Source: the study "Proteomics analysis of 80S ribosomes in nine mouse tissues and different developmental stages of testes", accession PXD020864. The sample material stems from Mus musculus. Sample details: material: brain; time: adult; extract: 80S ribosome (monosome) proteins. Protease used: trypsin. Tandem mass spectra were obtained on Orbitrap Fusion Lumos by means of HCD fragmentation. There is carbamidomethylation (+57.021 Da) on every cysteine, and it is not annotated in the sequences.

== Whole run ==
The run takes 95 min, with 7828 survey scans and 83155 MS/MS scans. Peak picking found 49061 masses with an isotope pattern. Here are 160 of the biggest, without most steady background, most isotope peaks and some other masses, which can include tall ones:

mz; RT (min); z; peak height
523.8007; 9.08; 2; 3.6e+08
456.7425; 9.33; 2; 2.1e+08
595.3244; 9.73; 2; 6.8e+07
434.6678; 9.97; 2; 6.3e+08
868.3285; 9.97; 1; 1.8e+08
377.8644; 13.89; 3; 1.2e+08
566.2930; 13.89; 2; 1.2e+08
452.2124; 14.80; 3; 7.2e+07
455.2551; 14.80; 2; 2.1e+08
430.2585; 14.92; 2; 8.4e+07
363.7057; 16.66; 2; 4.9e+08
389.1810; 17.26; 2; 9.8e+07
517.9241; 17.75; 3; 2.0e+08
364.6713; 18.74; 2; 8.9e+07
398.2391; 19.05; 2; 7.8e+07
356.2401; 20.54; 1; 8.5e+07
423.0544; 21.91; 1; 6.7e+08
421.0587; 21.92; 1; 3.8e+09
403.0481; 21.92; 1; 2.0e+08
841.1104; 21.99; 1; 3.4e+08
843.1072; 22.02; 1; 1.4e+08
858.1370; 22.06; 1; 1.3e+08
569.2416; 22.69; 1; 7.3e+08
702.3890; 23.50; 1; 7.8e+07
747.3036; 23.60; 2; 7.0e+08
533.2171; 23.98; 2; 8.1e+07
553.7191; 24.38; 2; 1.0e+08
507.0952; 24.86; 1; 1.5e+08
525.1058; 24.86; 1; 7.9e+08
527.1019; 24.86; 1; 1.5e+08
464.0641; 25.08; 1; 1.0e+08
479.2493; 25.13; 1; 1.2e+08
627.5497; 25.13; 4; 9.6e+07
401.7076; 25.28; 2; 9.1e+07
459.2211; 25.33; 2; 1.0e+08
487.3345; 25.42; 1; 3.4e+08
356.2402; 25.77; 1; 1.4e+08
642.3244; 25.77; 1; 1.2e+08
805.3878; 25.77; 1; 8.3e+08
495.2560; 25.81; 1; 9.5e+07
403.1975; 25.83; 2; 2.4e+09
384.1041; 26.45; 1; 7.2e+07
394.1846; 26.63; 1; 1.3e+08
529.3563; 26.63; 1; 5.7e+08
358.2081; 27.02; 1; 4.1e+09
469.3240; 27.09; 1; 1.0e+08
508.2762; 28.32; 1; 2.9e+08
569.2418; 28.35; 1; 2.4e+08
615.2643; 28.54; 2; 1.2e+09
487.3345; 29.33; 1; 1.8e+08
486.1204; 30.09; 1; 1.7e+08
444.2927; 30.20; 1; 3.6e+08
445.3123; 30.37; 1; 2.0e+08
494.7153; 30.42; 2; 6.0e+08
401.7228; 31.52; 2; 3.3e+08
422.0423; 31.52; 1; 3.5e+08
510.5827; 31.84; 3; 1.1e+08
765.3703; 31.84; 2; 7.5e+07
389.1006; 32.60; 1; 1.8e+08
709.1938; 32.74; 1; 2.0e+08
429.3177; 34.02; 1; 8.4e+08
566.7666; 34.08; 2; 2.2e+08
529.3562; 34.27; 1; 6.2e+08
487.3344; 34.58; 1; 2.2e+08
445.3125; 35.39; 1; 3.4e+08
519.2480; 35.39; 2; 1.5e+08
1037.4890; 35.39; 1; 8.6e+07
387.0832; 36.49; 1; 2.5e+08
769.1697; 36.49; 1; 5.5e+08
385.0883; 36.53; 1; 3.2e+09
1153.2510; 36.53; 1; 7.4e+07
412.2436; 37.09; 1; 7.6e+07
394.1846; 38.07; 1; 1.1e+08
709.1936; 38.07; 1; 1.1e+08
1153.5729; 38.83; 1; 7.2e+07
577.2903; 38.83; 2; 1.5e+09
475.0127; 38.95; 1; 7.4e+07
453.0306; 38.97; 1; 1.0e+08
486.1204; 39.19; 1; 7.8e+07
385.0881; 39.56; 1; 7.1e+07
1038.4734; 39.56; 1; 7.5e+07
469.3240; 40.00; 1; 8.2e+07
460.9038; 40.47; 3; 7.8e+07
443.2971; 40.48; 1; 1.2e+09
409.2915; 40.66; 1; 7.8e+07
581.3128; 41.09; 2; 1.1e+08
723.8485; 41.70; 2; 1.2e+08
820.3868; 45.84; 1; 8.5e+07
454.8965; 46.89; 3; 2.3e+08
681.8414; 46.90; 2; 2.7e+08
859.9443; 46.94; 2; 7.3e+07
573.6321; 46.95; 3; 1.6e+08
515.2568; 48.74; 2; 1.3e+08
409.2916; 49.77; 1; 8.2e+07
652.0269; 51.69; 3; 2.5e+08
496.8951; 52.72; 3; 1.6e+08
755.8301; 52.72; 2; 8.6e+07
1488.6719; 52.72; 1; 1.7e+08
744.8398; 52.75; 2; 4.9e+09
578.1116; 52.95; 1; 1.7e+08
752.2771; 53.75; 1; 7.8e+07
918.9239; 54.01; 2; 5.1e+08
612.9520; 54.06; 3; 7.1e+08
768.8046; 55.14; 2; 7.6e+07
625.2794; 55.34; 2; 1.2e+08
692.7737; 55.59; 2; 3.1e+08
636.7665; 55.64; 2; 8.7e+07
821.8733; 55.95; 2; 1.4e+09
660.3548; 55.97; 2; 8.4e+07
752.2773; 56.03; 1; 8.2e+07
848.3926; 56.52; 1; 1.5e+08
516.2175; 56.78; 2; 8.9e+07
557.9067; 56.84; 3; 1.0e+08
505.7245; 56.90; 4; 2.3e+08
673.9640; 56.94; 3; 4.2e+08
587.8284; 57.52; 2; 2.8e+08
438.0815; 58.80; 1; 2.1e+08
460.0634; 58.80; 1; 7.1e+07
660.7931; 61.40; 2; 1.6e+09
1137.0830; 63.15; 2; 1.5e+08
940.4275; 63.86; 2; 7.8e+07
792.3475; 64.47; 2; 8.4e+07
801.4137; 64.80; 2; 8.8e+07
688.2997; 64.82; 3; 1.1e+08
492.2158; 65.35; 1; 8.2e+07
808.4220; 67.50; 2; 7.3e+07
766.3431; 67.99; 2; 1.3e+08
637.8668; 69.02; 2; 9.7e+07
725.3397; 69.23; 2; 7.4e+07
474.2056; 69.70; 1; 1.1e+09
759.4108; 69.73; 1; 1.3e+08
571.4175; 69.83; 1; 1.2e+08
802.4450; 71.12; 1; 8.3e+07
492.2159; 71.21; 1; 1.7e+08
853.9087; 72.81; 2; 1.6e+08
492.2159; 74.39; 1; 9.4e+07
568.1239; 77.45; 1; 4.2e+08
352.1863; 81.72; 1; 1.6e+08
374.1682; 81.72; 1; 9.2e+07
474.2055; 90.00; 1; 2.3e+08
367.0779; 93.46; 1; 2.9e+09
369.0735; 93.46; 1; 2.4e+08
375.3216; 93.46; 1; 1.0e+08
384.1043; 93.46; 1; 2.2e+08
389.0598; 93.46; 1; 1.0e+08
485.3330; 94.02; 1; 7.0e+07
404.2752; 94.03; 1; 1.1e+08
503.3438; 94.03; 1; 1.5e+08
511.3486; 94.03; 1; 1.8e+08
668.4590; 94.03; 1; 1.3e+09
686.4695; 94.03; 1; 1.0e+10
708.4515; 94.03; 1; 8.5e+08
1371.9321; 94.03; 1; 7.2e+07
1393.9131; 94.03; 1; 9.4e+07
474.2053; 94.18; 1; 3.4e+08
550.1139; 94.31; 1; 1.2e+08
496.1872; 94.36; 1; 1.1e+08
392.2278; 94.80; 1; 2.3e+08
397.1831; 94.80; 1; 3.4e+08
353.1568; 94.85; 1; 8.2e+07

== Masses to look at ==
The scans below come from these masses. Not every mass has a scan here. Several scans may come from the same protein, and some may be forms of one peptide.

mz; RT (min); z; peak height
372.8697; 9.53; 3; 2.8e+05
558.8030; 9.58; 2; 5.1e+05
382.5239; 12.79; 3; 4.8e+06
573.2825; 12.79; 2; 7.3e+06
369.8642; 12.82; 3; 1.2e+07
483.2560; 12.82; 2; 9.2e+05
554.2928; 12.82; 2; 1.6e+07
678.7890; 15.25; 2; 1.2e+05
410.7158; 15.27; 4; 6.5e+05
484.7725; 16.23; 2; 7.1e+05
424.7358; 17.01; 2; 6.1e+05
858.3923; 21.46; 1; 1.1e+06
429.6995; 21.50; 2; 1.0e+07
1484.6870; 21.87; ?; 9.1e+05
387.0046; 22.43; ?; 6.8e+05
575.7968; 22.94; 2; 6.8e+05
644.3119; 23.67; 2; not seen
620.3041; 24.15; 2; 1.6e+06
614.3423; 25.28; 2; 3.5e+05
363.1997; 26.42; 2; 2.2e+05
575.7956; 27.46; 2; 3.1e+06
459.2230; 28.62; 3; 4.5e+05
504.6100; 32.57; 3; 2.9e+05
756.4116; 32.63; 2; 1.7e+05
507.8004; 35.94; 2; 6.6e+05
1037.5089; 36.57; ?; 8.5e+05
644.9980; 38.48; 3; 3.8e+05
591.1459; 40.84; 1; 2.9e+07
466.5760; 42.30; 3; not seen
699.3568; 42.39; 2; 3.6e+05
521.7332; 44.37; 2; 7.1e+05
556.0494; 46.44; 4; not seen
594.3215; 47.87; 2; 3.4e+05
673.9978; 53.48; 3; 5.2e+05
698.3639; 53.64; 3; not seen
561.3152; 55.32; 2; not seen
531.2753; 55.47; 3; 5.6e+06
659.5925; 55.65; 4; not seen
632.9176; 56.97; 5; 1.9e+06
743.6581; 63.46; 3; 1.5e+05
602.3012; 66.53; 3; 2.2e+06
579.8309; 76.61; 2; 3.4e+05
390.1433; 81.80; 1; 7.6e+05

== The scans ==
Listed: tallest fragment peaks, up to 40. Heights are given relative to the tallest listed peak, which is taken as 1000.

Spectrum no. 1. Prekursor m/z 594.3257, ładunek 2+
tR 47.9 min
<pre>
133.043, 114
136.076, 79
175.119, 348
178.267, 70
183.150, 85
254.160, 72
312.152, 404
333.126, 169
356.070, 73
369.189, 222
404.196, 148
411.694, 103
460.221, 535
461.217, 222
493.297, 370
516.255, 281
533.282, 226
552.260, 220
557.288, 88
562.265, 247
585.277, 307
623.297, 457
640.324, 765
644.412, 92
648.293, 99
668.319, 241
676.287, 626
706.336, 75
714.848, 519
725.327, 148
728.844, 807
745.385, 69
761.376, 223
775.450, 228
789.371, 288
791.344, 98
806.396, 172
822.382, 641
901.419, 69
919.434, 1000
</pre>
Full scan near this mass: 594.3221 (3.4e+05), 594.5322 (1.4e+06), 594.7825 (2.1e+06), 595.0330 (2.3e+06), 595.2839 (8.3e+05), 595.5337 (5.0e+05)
Assignments: y1 175.119 | y5 644.412 | y6 775.450 | y8++ 493.297
Proposed sequence: SDPIMLLKDR
Posterior probability: 90%

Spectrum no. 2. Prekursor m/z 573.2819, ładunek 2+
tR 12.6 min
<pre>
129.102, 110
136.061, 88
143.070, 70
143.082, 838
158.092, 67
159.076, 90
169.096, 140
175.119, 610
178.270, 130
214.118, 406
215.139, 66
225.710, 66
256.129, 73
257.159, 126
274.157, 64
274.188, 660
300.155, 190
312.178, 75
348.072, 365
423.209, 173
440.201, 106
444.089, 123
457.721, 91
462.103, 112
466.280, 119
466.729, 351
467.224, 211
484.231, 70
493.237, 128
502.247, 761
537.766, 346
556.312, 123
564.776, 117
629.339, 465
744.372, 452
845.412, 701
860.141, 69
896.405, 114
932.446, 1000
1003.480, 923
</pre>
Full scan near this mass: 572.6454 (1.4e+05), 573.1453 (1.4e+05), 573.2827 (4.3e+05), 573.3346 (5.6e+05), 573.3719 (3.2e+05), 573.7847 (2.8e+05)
Assignments: y1 175.119 | y3 466.280 | y4 629.339 | y5 744.372 | y6 845.412 | y6++ 423.209 | y7 932.446 | y7++ 466.729 | y8 1003.480 | y8++ 502.247 | y9++ 537.766 | b2 143.082 | b3 214.118 | y1-NH3 158.092 | y7-H2O++ 457.721 | y8-H2O++ 493.237 | precursor-NH3++ 564.776 | internal AS 159.076
Proposed sequence: AAASTDYYKR
Posterior probability: 99%

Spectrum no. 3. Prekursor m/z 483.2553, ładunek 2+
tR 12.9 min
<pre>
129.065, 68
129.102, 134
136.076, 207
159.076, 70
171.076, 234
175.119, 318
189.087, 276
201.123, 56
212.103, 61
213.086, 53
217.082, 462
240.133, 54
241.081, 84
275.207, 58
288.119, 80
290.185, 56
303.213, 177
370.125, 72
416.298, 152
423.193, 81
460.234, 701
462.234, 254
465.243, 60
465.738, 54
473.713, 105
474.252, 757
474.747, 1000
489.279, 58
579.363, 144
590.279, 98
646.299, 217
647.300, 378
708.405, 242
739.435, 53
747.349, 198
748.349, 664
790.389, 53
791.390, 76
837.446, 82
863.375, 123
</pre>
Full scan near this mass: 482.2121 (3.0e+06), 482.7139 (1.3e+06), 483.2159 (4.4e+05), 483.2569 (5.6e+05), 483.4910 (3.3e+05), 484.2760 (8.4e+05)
Assignments: y1 175.119 | y2 303.213 | y3 416.298 | y4 579.363 | y4++ 290.185 | y5 708.405 | y6 837.446 | b6 791.390 | b2-NH3 241.081 | b3-NH3 370.125 | precursor-H2O++ 474.252 | precursor-NH3++ 474.747 | imm Y 136.076
Proposed sequence: QEEYIKR
Posterior probability: 99%

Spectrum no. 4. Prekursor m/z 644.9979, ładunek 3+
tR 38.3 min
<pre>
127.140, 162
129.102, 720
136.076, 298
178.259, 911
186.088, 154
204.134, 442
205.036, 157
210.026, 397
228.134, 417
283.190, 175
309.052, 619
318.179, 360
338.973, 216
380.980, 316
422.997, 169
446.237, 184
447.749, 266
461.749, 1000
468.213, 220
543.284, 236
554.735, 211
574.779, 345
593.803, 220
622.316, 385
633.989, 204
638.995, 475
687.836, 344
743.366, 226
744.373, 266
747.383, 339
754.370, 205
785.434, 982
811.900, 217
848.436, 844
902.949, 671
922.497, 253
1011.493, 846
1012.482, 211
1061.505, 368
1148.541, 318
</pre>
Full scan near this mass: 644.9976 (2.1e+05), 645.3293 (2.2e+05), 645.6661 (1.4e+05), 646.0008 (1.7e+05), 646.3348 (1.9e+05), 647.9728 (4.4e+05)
Assignments: y2 204.134 | y3 318.179 | y4 446.237 | y7 747.383 | y8 848.436 | y9 1011.493 | y10 1148.541 | y10++ 574.779 | y16++ 902.949 | b7 785.434 | b8 922.497 | b8++ 461.749 | b9++ 543.284 | b10++ 593.803 | b11++ 622.316 | b12++ 687.836 | b13++ 744.373 | y1-H2O 129.102 | precursor-H2O+++ 638.995 | internal GQ 186.088 | imm Y 136.076
Proposed sequence: KGQICVVHYTGMLQNGK
Posterior probability: 99%

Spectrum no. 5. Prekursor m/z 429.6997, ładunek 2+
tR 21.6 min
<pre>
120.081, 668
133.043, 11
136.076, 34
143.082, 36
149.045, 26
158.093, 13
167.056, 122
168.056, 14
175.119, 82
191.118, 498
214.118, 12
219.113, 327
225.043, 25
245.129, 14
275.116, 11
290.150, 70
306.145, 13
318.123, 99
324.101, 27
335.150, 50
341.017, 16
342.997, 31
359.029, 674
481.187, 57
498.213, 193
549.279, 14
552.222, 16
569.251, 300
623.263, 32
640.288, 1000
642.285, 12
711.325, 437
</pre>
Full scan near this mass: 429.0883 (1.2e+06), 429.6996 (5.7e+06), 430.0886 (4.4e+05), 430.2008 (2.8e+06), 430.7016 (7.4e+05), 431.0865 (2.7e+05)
Assignments: y1 175.119 | y2 335.150 | y3 498.213 | y4 569.251 | y5 640.288 | y6 711.325 | b2 219.113 | b3 290.150 | y1-NH3 158.093 | y2-NH3 318.123 | y3-NH3 481.187 | y4-NH3 552.222 | y5-NH3 623.263 | a2 191.118 | internal AA 143.082 | internal AAA 214.118 | internal AAY 306.145 | internal YC 324.101 | imm F 120.081 | imm C(cam) 133.043 | imm Y 136.076
Proposed sequence: FAAAYCR
Posterior probability: 99%

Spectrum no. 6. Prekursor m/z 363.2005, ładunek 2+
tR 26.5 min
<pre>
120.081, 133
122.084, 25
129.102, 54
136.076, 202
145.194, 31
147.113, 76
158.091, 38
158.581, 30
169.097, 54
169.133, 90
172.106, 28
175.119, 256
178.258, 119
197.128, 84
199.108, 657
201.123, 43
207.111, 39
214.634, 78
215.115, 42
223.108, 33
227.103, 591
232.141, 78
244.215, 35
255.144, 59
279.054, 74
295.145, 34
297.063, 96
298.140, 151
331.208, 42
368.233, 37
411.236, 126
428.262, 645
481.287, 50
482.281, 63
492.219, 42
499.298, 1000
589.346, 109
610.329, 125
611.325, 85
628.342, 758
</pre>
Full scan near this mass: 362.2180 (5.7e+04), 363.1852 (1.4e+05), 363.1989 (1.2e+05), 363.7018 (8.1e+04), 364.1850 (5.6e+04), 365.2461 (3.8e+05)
Assignments: y1 175.119 | y2 232.141 | y3 331.208 | y4 428.262 | y4++ 214.634 | y5 499.298 | y6 628.342 | b2 227.103 | b3 298.140 | y1-NH3 158.091 | y2-NH3 215.115 | y4-NH3 411.236 | y6-H2O 610.329 | a2 199.108 | internal AP 169.097 | internal PV-CO 169.133 | internal PV 197.128
Proposed sequence: PEAPVGR
Posterior probability: 99%

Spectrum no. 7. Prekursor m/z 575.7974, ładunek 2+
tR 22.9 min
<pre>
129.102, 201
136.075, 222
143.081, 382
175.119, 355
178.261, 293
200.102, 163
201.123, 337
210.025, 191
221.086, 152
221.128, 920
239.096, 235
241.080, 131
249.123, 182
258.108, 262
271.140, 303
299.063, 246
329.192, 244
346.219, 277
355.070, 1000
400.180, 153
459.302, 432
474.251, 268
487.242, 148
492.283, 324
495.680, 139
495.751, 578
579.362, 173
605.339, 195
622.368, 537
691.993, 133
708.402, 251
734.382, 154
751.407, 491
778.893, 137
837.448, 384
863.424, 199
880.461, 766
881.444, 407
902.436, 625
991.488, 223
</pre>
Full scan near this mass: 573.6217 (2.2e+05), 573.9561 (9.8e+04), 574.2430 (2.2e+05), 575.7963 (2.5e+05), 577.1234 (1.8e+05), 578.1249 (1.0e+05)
Assignments: y1 175.119 | y2 346.219 | y3 459.302 | y4 622.368 | y5 751.407 | b2 143.081 | b3 271.140 | b4 400.180 | y2-NH3 329.192 | y4-NH3 605.339 | y5-NH3 734.382 | y6-NH3 863.424 | y7-NH3 991.488 | y7-H2O++ 495.751 | internal AQ 200.102 | internal QE 258.108 | imm Y 136.075
Proposed sequence: AAQEEYIK[+43.0058]R
Posterior probability: 90%

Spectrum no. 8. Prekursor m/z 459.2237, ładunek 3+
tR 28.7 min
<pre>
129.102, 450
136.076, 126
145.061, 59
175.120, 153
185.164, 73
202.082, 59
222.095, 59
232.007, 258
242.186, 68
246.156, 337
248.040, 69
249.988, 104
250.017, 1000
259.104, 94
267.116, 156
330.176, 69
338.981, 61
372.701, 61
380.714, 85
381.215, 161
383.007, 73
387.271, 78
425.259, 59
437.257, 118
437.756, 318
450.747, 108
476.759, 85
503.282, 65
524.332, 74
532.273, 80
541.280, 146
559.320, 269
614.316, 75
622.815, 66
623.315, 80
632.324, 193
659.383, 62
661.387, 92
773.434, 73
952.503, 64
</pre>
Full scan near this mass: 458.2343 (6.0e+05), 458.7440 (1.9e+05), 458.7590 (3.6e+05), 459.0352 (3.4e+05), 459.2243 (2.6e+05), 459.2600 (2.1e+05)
Assignments: y1 175.120 | y3 425.259 | y4 524.332 | y5 661.387 | y8 952.503 | y8++ 476.759 | y9++ 541.280 | y10++ 622.815 | y9-H2O++ 532.273 | a2 267.116 | imm Y 136.076 | y10++ isotope 623.315
Proposed sequence: MYEGAYHVLHR
Posterior probability: 99%

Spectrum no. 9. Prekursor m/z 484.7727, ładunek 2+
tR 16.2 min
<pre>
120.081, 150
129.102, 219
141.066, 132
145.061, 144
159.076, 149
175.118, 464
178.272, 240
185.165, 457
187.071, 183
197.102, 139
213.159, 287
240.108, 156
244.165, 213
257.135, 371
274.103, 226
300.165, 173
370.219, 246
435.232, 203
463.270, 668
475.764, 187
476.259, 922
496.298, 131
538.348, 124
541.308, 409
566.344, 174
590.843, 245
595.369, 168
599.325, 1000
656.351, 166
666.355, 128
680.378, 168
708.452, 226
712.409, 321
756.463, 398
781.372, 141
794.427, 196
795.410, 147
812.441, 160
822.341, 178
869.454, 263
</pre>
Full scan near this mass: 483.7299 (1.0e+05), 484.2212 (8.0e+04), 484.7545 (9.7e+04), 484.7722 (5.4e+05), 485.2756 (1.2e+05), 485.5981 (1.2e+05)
Assignments: y1 175.118 | y5 599.325 | y5++ 300.165 | y6 712.409 | b2 257.135 | b3 370.219 | b5 566.344 | b6 680.378 | b7 794.427 | b2-NH3 240.108 | a5 538.348 | precursor-H2O++ 475.764 | precursor-NH3++ 476.259
Proposed sequence: [+43.0058]-GRIPVNNR
Posterior probability: 65%
Lower-ranked matches: other (35%)

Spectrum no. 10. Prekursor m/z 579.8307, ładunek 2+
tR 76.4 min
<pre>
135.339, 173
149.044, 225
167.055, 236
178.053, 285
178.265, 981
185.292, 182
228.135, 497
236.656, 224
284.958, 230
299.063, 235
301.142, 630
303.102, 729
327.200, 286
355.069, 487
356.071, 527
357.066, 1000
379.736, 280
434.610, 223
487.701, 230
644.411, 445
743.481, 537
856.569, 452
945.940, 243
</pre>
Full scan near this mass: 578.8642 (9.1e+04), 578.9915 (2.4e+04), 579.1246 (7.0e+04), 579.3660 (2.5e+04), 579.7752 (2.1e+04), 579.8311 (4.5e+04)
Assignments: y5 644.411 | y6 743.481 | y7 856.569 | b2 303.102
Proposed sequence: [+42.0106]-MELVEVLKR
Posterior probability: 90%

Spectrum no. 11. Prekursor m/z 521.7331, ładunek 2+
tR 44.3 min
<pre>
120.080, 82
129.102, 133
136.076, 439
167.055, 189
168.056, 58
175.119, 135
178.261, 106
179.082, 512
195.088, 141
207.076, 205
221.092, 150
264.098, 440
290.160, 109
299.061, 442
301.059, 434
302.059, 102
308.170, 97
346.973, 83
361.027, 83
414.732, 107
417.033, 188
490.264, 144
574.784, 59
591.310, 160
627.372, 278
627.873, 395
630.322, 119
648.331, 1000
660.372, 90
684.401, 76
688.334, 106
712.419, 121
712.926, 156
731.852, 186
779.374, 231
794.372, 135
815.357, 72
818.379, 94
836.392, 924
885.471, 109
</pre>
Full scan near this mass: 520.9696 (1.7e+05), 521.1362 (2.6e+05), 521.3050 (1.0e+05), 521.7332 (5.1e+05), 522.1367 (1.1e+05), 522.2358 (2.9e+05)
Assignments: y1 175.119 | y4 490.264 | y5 591.310 | y6 648.331 | y7 779.374 | y8 836.392 | b1 207.076 | b2 264.098 | y6-H2O 630.322 | y8-H2O 818.379 | a1 179.082 | imm Y 136.076
Proposed sequence: [+43.0058]-YGMGTSVER
Posterior probability: 85%
Lower-ranked matches: other (15%)

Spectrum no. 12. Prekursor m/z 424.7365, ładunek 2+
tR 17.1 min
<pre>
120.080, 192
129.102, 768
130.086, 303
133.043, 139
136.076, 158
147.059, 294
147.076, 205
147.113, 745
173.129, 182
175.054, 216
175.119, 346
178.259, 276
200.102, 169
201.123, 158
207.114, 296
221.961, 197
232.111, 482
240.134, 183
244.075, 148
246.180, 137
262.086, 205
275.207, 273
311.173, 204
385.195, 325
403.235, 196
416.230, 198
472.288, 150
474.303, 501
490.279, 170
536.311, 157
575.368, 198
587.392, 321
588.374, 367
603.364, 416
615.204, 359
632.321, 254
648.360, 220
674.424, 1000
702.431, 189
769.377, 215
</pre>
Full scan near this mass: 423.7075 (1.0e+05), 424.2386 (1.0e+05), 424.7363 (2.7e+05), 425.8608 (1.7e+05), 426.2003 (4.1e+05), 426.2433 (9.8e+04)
Assignments: y1 147.113 | y2 275.207 | y4 474.303 | y5 587.392 | y6 674.424 | b1 175.054 | b2 262.086 | y1-H2O 129.102 | y1-NH3 130.086 | b2-H2O 244.075 | a1 147.059 | precursor-NH3++ 416.230
Proposed sequence: [+43.0058]-MSLAQKK
Posterior probability: 90%

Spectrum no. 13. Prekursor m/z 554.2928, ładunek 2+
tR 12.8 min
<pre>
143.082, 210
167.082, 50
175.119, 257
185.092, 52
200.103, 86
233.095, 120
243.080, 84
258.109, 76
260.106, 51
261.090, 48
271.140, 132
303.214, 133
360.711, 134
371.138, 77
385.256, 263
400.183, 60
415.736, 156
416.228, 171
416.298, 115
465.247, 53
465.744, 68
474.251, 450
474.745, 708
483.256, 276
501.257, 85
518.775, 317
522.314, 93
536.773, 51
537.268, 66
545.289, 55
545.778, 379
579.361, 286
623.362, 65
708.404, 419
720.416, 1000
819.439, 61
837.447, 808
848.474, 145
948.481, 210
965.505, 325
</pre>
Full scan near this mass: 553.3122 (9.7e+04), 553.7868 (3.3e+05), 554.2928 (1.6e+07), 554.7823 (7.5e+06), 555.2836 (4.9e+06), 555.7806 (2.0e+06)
Compared with scan 7, the neutral mass is about 43.01 Da lighter. Shared peaks include scan 7's b2, b3, b4 and y1. Moved by the same mass: that scan's y2 to 303.214, y3 to 416.298, y4 to 579.361, y5 to 708.404.
Assignments: y1 175.119 | y2 303.214 | y3 416.298 | y4 579.361 | y5 708.404 | y6 837.447 | y7 965.505 | y7++ 483.256 | y8++ 518.775 | b2 143.082 | b3 271.140 | b4 400.183 | y6-H2O 819.439 | y7-NH3 948.481 | y7-H2O++ 474.251 | y7-NH3++ 474.745 | precursor-H2O++ 545.289 | precursor-NH3++ 545.778 | internal AQ 200.103 | internal QE 258.109
Proposed sequence: AAQEEYIKR
Posterior probability: 99%

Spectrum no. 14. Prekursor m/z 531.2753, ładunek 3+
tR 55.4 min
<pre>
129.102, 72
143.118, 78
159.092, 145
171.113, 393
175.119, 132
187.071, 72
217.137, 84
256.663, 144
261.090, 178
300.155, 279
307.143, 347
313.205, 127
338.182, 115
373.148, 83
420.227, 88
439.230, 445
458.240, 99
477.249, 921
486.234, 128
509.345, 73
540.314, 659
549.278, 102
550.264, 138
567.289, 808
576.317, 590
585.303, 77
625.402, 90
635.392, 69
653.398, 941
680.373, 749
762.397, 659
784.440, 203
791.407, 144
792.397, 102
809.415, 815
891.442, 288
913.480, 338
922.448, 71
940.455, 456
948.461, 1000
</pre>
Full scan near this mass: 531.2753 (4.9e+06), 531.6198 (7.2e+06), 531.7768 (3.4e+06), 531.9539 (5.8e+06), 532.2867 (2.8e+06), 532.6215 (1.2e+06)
Assignments: nothing assigned
Proposed sequence: unidentified

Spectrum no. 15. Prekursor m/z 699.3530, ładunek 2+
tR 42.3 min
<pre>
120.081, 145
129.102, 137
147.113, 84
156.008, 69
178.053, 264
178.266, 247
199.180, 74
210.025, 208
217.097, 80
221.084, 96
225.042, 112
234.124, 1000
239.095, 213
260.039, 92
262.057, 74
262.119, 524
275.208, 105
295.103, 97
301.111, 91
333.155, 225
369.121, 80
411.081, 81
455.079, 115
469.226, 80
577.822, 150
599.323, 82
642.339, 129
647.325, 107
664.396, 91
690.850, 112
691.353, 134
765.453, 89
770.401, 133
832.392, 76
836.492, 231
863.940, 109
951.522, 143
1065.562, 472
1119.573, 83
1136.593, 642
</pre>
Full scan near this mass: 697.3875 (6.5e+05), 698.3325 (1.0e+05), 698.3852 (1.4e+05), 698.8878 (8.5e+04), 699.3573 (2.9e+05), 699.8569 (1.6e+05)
Assignments: y1 147.113 | y2 275.208 | y5 664.396 | y6 765.453 | y7 836.492 | y8 951.522 | y9 1065.562 | y10 1136.593 | y11++ 642.339 | b2 262.119 | b3 333.155 | y1-H2O 129.102 | y10-NH3 1119.573 | a2 234.124 | precursor-NH3++ 690.850 | imm F 120.081 | precursor-NH3++ isotope 691.353
Proposed sequence: NFANDATFEIKK
Posterior probability: 99%

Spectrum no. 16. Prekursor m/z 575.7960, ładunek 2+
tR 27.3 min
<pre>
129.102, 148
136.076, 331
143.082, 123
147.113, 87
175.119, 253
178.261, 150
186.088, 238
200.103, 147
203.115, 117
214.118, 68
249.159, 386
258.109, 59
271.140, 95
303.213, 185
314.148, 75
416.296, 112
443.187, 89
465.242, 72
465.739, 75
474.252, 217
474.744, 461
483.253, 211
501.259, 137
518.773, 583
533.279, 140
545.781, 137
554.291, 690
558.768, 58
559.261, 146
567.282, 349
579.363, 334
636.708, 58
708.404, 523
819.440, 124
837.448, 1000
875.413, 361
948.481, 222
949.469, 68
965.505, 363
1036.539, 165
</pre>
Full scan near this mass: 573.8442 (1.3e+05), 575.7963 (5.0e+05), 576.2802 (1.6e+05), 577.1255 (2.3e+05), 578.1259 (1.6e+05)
Compared with scan 13, this peptide measures about 43.01 Da heavier. The peaks in common include scan 13's y2, y3, y4, y5, y6, y7, y7++ and y8++. Shifted by that mass: scan 13's b2 to 186.088, b3 to 314.148, b4 to 443.187.
Assignments: y1 175.119 | y2 303.213 | y3 416.296 | y4 579.363 | y5 708.404 | y6 837.448 | y7 965.505 | y7++ 483.253 | y8 1036.539 | y8++ 518.773 | b2 186.088 | b3 314.148 | b4 443.187 | y6-H2O 819.440 | y7-NH3 948.481 | y7-H2O++ 474.252 | y7-NH3++ 474.744 | precursor-NH3++ 567.282 | internal AQ 200.103 | internal QE 258.109 | imm Y 136.076
Proposed sequence: [+43.0058]-AAQEEYIKR
Posterior probability: 85%
Lower-ranked matches: other (15%)

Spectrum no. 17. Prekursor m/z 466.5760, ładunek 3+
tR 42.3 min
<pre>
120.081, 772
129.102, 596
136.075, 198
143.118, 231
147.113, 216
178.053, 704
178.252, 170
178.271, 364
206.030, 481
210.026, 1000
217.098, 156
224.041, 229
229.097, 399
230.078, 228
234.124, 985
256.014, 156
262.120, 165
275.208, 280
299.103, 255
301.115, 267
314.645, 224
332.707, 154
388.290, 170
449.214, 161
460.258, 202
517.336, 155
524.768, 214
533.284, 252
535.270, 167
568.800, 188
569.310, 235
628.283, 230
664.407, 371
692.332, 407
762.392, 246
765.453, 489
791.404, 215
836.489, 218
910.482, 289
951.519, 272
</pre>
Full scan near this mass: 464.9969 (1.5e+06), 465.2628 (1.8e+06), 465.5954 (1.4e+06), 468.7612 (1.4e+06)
The same neutral mass as scan 15, in a different charge state and at about the same time. Shared peaks include scan 15's b2, y1, y2, y5, y6, y7 and y8.
Assignments: y1 147.113 | y2 275.208 | y3 388.290 | y4 517.336 | y5 664.407 | y5++ 332.707 | y6 765.453 | y7 836.489 | y8 951.519 | y9++ 533.284 | y10++ 568.800 | b2 262.120 | y1-H2O 129.102 | y9-NH3++ 524.768 | a2 234.124 | internal AND 301.115 | imm F 120.081
Proposed sequence: NFANDATFEIKK
Posterior probability: 90%

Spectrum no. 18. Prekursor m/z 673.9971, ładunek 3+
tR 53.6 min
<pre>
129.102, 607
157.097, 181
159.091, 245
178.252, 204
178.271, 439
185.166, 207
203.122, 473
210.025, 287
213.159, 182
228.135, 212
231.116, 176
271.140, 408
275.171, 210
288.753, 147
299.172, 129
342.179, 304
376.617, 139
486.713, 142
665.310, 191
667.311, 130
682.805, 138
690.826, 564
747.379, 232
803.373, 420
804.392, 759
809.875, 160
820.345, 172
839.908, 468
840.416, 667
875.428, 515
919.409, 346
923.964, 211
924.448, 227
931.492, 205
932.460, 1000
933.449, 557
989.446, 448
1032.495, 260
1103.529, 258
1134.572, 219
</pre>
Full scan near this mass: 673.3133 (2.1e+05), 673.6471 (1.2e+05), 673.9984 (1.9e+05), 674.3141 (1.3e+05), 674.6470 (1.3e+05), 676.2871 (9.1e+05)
Assignments: y12++ 690.826 | y13++ 747.379 | y14++ 804.392 | y15++ 839.908 | y16++ 875.428 | y17++ 932.460 | b1 157.097 | b2 271.140 | b3 342.179 | a1 129.102 | internal ANI 299.172 | y15++ isotope 840.416
Proposed sequence: [+43.0058]-INAANIATDDERDKFAGR
Posterior probability: 30%
Lower-ranked matches: other (70%)

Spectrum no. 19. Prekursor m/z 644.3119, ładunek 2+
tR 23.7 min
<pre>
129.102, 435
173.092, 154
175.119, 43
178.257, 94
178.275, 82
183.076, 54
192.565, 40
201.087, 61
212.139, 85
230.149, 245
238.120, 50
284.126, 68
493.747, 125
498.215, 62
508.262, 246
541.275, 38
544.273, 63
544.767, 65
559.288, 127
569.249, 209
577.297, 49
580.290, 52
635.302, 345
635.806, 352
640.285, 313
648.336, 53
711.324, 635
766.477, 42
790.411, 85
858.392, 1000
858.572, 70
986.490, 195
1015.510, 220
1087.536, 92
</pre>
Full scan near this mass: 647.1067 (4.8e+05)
Relative to scan 5, the neutral mass is about 429.22 Da heavier. The peaks in common include scan 5's y1, y3, y4, y5 and y6. Shifted by that mass: scan 5's b2 to 648.336 (b6 here).
Assignments: y1 175.119 | y3 498.215 | y4 569.249 | y5 640.285 | y6 711.324 | y7 858.392 | y8 986.490 | y8++ 493.747 | y9 1087.536 | y9++ 544.273 | b2 201.087 | b5 577.297 | b6 648.336 | b8 790.411 | b2-H2O 183.076 | b3-H2O 284.126 | b5-H2O 559.288 | a2 173.092 | precursor-H2O++ 635.302 | internal TK-H2O 212.139 | internal TK 230.149 | precursor-H2O++ isotope 635.806
Proposed sequence: EATKFAAAYCR
Posterior probability: 99%

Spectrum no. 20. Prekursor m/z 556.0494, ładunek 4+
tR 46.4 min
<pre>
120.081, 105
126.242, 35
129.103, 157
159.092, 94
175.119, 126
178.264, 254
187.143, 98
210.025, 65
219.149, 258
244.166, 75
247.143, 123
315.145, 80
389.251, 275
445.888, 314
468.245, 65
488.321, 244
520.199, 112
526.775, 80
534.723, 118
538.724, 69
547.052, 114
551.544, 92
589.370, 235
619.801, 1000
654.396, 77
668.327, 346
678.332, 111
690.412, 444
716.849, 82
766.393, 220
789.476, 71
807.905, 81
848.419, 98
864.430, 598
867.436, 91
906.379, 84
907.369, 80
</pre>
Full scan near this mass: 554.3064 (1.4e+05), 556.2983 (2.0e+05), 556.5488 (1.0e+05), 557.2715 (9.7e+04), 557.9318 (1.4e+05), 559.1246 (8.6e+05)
Assignments: y1 175.119 | y3 389.251 | y4 488.321 | y5 589.370 | y6 690.412 | y7 789.476 | b8++ 526.775 | b10++ 619.801 | b11++ 668.327 | b11+++ 445.888 | b12++ 716.849 | b13++ 766.393 | b15++ 867.436 | b14-H2O++ 807.905 | precursor-H2O++++ 551.544
Proposed sequence: KCDLHRLEEGPPVTTVLTR
Posterior probability: 99%

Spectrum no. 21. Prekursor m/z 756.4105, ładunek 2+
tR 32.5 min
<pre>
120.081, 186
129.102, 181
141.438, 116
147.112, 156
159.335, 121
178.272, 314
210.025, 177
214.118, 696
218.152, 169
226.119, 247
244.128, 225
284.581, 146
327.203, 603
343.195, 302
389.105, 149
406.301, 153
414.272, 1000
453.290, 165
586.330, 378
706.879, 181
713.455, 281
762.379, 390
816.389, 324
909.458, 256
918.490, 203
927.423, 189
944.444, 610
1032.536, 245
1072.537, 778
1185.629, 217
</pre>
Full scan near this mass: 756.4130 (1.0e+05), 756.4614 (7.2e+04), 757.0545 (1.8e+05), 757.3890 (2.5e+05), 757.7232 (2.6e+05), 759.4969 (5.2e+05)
Assignments: y6 586.330 | y8 816.389 | y9 944.444 | y10 1072.537 | y11 1185.629 | y13++ 706.879 | b2 214.118 | b3 327.203 | y9-NH3 927.423 | b8-NH3 909.458
Proposed sequence: VNLIKQDDGGSPIR
Posterior probability: 99%

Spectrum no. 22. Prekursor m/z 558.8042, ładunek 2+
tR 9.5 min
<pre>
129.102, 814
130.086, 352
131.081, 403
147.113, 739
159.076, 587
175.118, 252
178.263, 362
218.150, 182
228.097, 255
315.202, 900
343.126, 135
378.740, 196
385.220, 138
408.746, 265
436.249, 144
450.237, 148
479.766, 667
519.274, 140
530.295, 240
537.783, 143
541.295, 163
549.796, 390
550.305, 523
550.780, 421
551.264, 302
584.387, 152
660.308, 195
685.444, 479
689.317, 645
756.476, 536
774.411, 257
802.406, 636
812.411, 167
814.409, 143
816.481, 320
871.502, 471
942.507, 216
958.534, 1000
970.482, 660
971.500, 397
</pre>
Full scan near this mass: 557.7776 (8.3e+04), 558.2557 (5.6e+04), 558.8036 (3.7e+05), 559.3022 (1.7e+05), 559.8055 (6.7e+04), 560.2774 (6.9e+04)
Assignments: y1 147.113 | y2 218.150 | y3 315.202 | y5 584.387 | y6 685.444 | y7 756.476 | y7++ 378.740 | y8 871.502 | y8++ 436.249 | y9 958.534 | y9++ 479.766 | y10++ 530.295 | b2 159.076 | b7 689.317 | b8 802.406 | b9++ 450.237 | b10 970.482 | y1-H2O 129.102 | y1-NH3 130.086 | b3-H2O 228.097 | b4-H2O 343.126 | a2 131.081 | a8 774.411 | a10 942.507 | precursor-H2O++ 549.796
Proposed sequence: GTSN[+0.9840]ATRIPAK
Posterior probability: 99%

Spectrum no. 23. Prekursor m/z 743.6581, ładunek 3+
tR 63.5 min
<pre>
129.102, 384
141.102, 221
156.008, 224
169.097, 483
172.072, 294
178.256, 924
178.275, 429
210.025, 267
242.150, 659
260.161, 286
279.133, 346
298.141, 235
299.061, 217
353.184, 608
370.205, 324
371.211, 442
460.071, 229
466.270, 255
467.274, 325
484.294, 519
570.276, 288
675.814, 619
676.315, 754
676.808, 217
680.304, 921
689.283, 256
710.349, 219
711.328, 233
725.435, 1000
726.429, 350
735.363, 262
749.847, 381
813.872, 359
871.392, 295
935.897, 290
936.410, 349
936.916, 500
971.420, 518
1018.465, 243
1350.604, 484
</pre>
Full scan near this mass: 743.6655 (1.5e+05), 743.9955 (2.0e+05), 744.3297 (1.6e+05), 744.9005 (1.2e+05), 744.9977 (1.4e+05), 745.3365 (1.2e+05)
Assignments: nothing assigned
Proposed sequence: unassigned

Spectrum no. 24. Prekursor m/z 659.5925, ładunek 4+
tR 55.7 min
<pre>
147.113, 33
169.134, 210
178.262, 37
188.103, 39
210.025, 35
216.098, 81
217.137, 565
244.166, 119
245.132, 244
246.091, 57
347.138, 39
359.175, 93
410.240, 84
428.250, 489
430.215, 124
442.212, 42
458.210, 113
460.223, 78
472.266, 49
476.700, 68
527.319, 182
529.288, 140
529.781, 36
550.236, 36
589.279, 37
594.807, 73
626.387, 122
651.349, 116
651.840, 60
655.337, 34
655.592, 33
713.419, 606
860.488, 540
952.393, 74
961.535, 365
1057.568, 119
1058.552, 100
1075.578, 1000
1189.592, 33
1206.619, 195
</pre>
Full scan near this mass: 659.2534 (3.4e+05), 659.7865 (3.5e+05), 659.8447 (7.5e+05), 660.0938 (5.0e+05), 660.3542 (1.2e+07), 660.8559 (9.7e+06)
Assignments: y1 147.113 | precursor-NH3++++ 655.337 | precursor-NH3++++ isotope 655.592
Proposed sequence: CDLHRLEEGPPVTTVLTREDGLK
Posterior probability: 60%
Lower-ranked matches: other (40%)
Probable co-eluting peptide: IMNTFSVVPSPK, charge 2, m/z 660.35; its peaks: y2 244.166 | b2 245.132 | b3 359.175 | y4 428.250 | b4 460.223 | y5 527.319 | y6 626.387 | y7 713.419 | y8 860.488 | y9 961.535 | y10 1075.578 | y11 1206.619

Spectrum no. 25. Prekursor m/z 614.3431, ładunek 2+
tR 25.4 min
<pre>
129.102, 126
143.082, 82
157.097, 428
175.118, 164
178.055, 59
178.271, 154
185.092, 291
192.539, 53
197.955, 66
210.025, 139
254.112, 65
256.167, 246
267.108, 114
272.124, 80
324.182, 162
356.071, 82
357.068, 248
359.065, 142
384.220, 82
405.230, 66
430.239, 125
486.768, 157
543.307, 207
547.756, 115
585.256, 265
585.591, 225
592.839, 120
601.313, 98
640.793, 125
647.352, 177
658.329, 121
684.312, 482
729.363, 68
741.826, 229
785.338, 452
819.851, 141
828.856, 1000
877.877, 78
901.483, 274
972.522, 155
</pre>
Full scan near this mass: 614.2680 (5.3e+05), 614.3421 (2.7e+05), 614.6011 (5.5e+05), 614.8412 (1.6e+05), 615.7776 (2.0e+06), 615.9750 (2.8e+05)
Assignments: y1 175.118 | y4 430.239 | y9 901.483 | y10 972.522 | y10++ 486.768 | y11++ 543.307 | b1 143.082 | b2 256.167 | b4 384.220
Proposed sequence: [+43.0058]-VLAGSAQKPASR
Posterior probability: 85%
Lower-ranked matches: other (15%)

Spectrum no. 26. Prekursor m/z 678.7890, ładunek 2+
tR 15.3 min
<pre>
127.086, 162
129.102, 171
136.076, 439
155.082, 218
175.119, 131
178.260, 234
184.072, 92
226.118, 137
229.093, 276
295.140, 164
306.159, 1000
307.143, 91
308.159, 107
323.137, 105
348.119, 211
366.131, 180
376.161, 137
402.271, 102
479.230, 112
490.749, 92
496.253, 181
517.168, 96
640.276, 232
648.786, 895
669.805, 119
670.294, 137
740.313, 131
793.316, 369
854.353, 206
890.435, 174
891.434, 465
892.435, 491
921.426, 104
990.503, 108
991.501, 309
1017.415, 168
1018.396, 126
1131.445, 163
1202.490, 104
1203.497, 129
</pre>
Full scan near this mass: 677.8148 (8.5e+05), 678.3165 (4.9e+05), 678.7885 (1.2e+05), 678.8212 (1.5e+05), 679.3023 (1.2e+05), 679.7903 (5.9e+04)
Assignments: y2 307.143 | y4 479.230 | y6 740.313 | y7 854.353 | y8 1017.415 | y9 1131.445 | y10 1202.490 | b2 155.082 | b3 226.118 | y1-H2O 129.102 | b4-NH3 323.137 | a2 127.086 | imm Y 136.076 | y10 isotope 1203.497
Proposed sequence: GPANYNTCTACK
Posterior probability: 99%

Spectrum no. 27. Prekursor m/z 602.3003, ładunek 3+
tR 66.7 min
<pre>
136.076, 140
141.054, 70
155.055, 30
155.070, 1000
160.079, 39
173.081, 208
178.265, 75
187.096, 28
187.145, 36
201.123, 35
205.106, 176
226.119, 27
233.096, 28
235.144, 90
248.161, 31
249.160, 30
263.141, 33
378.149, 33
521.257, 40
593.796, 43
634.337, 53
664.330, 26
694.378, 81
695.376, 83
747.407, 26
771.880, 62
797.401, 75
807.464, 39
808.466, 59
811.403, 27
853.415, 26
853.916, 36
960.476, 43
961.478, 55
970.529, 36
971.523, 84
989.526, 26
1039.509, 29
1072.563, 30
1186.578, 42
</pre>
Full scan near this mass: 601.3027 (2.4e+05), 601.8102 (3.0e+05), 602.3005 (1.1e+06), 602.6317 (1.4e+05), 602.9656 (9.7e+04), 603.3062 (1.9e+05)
Assignments: y6 664.330 | y7 811.403 | y9 1039.509 | y10 1186.578 | y10++ 593.796 | y14++ 771.880 | y15++ 853.415 | b2 263.141 | a2 235.144 | imm Y 136.076 | y15++ isotope 853.916
Proposed sequence: VYADGIFDLFHSGHAR
Posterior probability: 90%

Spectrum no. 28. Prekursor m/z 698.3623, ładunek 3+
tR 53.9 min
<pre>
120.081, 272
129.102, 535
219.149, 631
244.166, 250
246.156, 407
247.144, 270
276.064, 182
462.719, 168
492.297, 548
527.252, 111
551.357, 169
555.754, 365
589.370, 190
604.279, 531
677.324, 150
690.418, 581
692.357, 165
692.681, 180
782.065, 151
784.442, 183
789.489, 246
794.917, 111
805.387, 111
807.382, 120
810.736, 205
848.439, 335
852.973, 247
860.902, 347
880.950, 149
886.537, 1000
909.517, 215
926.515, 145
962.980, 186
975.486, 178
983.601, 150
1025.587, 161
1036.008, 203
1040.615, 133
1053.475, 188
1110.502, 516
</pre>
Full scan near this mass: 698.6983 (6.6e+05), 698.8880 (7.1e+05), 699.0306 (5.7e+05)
Relative to scan 20, this peptide measures about 128.10 Da lighter. Shared peaks include that scan's y5, y6 and y7. Shifted by that mass, divided by the ion's charge: scan 20's b8++ to 462.719 (b7++ here), b10++ to 555.754 (b9++ here), b11++ to 604.279 (b10++ here).
Assignments: y5 589.370 | y6 690.418 | y7 789.489 | y8 886.537 | y9 983.601 | y9++ 492.297 | y10 1040.615 | y14++ 784.442 | y15++ 852.973 | y16++ 909.517 | b2 276.064 | b7++ 462.719 | b8 1053.475 | b8++ 527.252 | b9 1110.502 | b9++ 555.754 | b10++ 604.279 | precursor-H2O+++ 692.357 | precursor-NH3+++ 692.681
Proposed sequence: CDLHRLEEGPPVTTVLTR
Posterior probability: 99%

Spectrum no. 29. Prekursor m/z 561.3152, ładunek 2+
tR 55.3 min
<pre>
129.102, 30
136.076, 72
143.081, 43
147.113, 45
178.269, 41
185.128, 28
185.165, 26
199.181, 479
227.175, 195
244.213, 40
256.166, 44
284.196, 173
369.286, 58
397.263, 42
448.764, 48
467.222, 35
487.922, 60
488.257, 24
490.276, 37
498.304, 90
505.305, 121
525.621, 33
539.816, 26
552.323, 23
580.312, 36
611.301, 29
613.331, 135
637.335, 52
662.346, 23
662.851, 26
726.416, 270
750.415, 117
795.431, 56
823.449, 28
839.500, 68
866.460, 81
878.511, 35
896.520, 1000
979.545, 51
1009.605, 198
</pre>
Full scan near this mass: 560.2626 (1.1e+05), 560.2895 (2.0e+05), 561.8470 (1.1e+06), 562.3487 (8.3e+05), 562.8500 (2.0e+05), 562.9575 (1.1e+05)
Assignments: y1 147.113 | y6 795.431 | y7 866.460 | y8 979.545 | y8++ 490.276 | b1 143.081 | b2 256.166 | b8++ 488.257 | y1-H2O 129.102 | imm Y 136.076
Proposed sequence: [+43.0058]-VLAYDKLEK
Posterior probability: 40%
Lower-ranked matches: other (60%)

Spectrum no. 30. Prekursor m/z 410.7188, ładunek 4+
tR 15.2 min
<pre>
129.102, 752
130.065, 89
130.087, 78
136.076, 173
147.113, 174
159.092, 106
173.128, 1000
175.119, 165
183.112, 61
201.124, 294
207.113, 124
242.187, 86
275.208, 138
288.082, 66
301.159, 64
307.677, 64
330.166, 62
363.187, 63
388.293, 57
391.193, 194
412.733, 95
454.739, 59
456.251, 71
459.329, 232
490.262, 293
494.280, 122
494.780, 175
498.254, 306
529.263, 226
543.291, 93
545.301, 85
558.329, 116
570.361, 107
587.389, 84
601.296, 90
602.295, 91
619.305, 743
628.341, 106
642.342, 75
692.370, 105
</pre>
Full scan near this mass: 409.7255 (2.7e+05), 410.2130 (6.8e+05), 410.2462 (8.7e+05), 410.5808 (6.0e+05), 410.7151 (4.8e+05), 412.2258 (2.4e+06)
Assignments: y1 147.113 | y3 363.187 | y5 628.341 | y7++ 412.733 | y8++ 456.251 | b3 301.159 | b5 543.291 | y1-H2O 129.102 | y1-NH3 130.087 | b9-NH3++ 498.254 | imm W 159.092
Proposed sequence: SGRLEWSPVHKSEK
Posterior probability: 99%
Probable co-eluting peptide: LKGDDLQAIKK, charge 3, m/z 410.25; its peaks: b2 242.187 | y2 275.208 | y3 388.293 | y4 459.329 | b5 529.263 | y5 587.389 | b6 642.342

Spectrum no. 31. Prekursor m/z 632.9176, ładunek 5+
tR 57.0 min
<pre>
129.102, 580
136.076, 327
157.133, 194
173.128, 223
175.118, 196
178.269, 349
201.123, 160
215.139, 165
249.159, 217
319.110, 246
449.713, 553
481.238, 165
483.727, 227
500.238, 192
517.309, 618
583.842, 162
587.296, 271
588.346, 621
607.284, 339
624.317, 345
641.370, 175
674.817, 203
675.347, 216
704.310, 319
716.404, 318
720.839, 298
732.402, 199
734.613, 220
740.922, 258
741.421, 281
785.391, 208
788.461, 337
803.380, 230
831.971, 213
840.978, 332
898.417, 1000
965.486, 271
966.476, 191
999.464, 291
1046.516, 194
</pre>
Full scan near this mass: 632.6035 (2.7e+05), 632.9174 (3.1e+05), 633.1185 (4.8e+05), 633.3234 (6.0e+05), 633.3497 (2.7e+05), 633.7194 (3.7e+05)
Assignments: y5 607.284 | y8 898.417 | y8++ 449.713 | y9 999.464 | y9++ 500.238 | y13++ 720.839 | b6 704.310 | b7 803.380 | b8++ 483.727 | y1-H2O 129.102 | b12-H2O++ 674.817 | imm Y 136.076
Proposed sequence: [+43.0058]-ALSDHHVYLEGTLLKPNMVTPGHACTQK
Posterior probability: 40%
Lower-ranked matches: other (60%)

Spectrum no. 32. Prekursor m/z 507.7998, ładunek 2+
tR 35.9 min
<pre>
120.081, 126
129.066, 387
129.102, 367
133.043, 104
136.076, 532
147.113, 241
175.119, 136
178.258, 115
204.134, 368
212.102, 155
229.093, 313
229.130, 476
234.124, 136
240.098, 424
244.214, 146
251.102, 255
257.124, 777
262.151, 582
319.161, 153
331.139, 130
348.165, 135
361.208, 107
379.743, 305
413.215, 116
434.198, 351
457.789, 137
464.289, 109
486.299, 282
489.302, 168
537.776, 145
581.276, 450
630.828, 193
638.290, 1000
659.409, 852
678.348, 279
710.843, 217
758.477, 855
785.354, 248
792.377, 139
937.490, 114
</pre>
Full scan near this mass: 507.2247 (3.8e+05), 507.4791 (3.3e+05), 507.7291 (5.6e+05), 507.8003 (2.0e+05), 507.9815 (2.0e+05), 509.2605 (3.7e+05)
Assignments: y1 147.113 | y3 361.208 | y4 489.302 | y6 659.409 | y7 758.477 | y7++ 379.743 | y9++ 457.789 | b3 257.124 | b5 413.215 | y1-H2O 129.102 | a3 229.130
Proposed sequence: [+43.0058]-GGVVGIKVDK
Posterior probability: 85%
Lower-ranked matches: other (15%)

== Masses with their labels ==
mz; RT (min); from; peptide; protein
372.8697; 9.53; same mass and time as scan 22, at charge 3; GTSN[+0.9840]ATRIPAK; Mapt
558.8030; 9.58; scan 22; GTSN[+0.9840]ATRIPAK; Mapt
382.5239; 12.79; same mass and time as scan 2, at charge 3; AAASTDYYKR; Pdha1
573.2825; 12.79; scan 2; AAASTDYYKR; Pdha1
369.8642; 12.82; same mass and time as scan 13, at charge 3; AAQEEYIKR; Aldoa
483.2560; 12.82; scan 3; QEEYIKR; Aldoa
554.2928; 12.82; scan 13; AAQEEYIKR; Aldoa
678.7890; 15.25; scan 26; GPANYNTCTACK; Bsn
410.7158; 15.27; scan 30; SGRLEWSPVHKSEK; Atp6v1h
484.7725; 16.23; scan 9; [+43.0058]-GRIPVNNR (uncertain); Dld, if the peptide is right
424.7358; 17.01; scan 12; [+43.0058]-MSLAQKK; Rpl5
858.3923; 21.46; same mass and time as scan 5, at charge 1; FAAAYCR; Pdha1
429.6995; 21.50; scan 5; FAAAYCR; Pdha1
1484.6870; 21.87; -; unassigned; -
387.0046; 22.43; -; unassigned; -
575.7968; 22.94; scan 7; AAQEEYIK[+43.0058]R; Aldoa
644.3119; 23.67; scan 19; EATKFAAAYCR; Pdha1
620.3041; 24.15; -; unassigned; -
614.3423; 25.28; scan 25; [+43.0058]-VLAGSAQKPASR; Pdha1
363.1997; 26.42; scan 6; PEAPVGR; Igsf8
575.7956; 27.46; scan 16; [+43.0058]-AAQEEYIKR; Aldoa
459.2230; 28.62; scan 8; MYEGAYHVLHR; Mgll
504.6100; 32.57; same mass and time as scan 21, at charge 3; VNLIKQDDGGSPIR; Ncam1
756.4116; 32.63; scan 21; VNLIKQDDGGSPIR; Ncam1
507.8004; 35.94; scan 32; [+43.0058]-GGVVGIKVDK; Aldoa
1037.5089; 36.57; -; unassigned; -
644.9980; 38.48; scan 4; KGQICVVHYTGMLQNGK; Fkbp1b
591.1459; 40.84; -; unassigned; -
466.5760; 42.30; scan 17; NFANDATFEIKK; Pdha1
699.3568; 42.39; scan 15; NFANDATFEIKK; Pdha1
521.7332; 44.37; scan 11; [+43.0058]-YGMGTSVER; Pdha1
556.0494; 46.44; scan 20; KCDLHRLEEGPPVTTVLTR; Pdha1
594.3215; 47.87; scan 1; SDPIMLLKDR; Pdha1
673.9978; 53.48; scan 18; [+43.0058]-INAANIATDDERDKFAGR (only a guess); Atp1b2, if the peptide is right
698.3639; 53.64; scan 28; CDLHRLEEGPPVTTVLTR; Pdha1
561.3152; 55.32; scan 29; [+43.0058]-VLAYDKLEK (only a guess); Myh10, if the peptide is right
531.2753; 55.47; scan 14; unassigned; -
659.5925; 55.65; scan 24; CDLHRLEEGPPVTTVLTREDGLK (uncertain); Pdha1, if the peptide is right
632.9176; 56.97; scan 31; [+43.0058]-ALSDHHVYLEGTLLKPNMVTPGHACTQK (only a guess); Aldoa, if the peptide is right
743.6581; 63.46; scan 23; unassigned; -
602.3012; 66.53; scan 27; VYADGIFDLFHSGHAR; Pcyt1a (or a close relative)
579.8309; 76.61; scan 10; [+42.0106]-MELVEVLKR; Ndufa12
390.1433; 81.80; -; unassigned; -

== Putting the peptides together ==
- Scans 1, 2, 5, 11, 15, 17, 19, 20, 25 and 28: 9 peptides of Pyruvate dehydrogenase E1 component subunit alpha, somatic form, mitochondrial (Pdha1, P35486). These scans cover residues 11-22, 29-58, 227-245, 264-274 and 314-323 of its 390 residues. Scan 24 may belong here too.
- Scans 3, 7, 13, 16 and 32: 3 peptides of Fructose-bisphosphate aldolase A (Aldoa, P05064). These scans cover residues 102-111 and 323-331 of its 364 residues. Scan 31 may belong here too.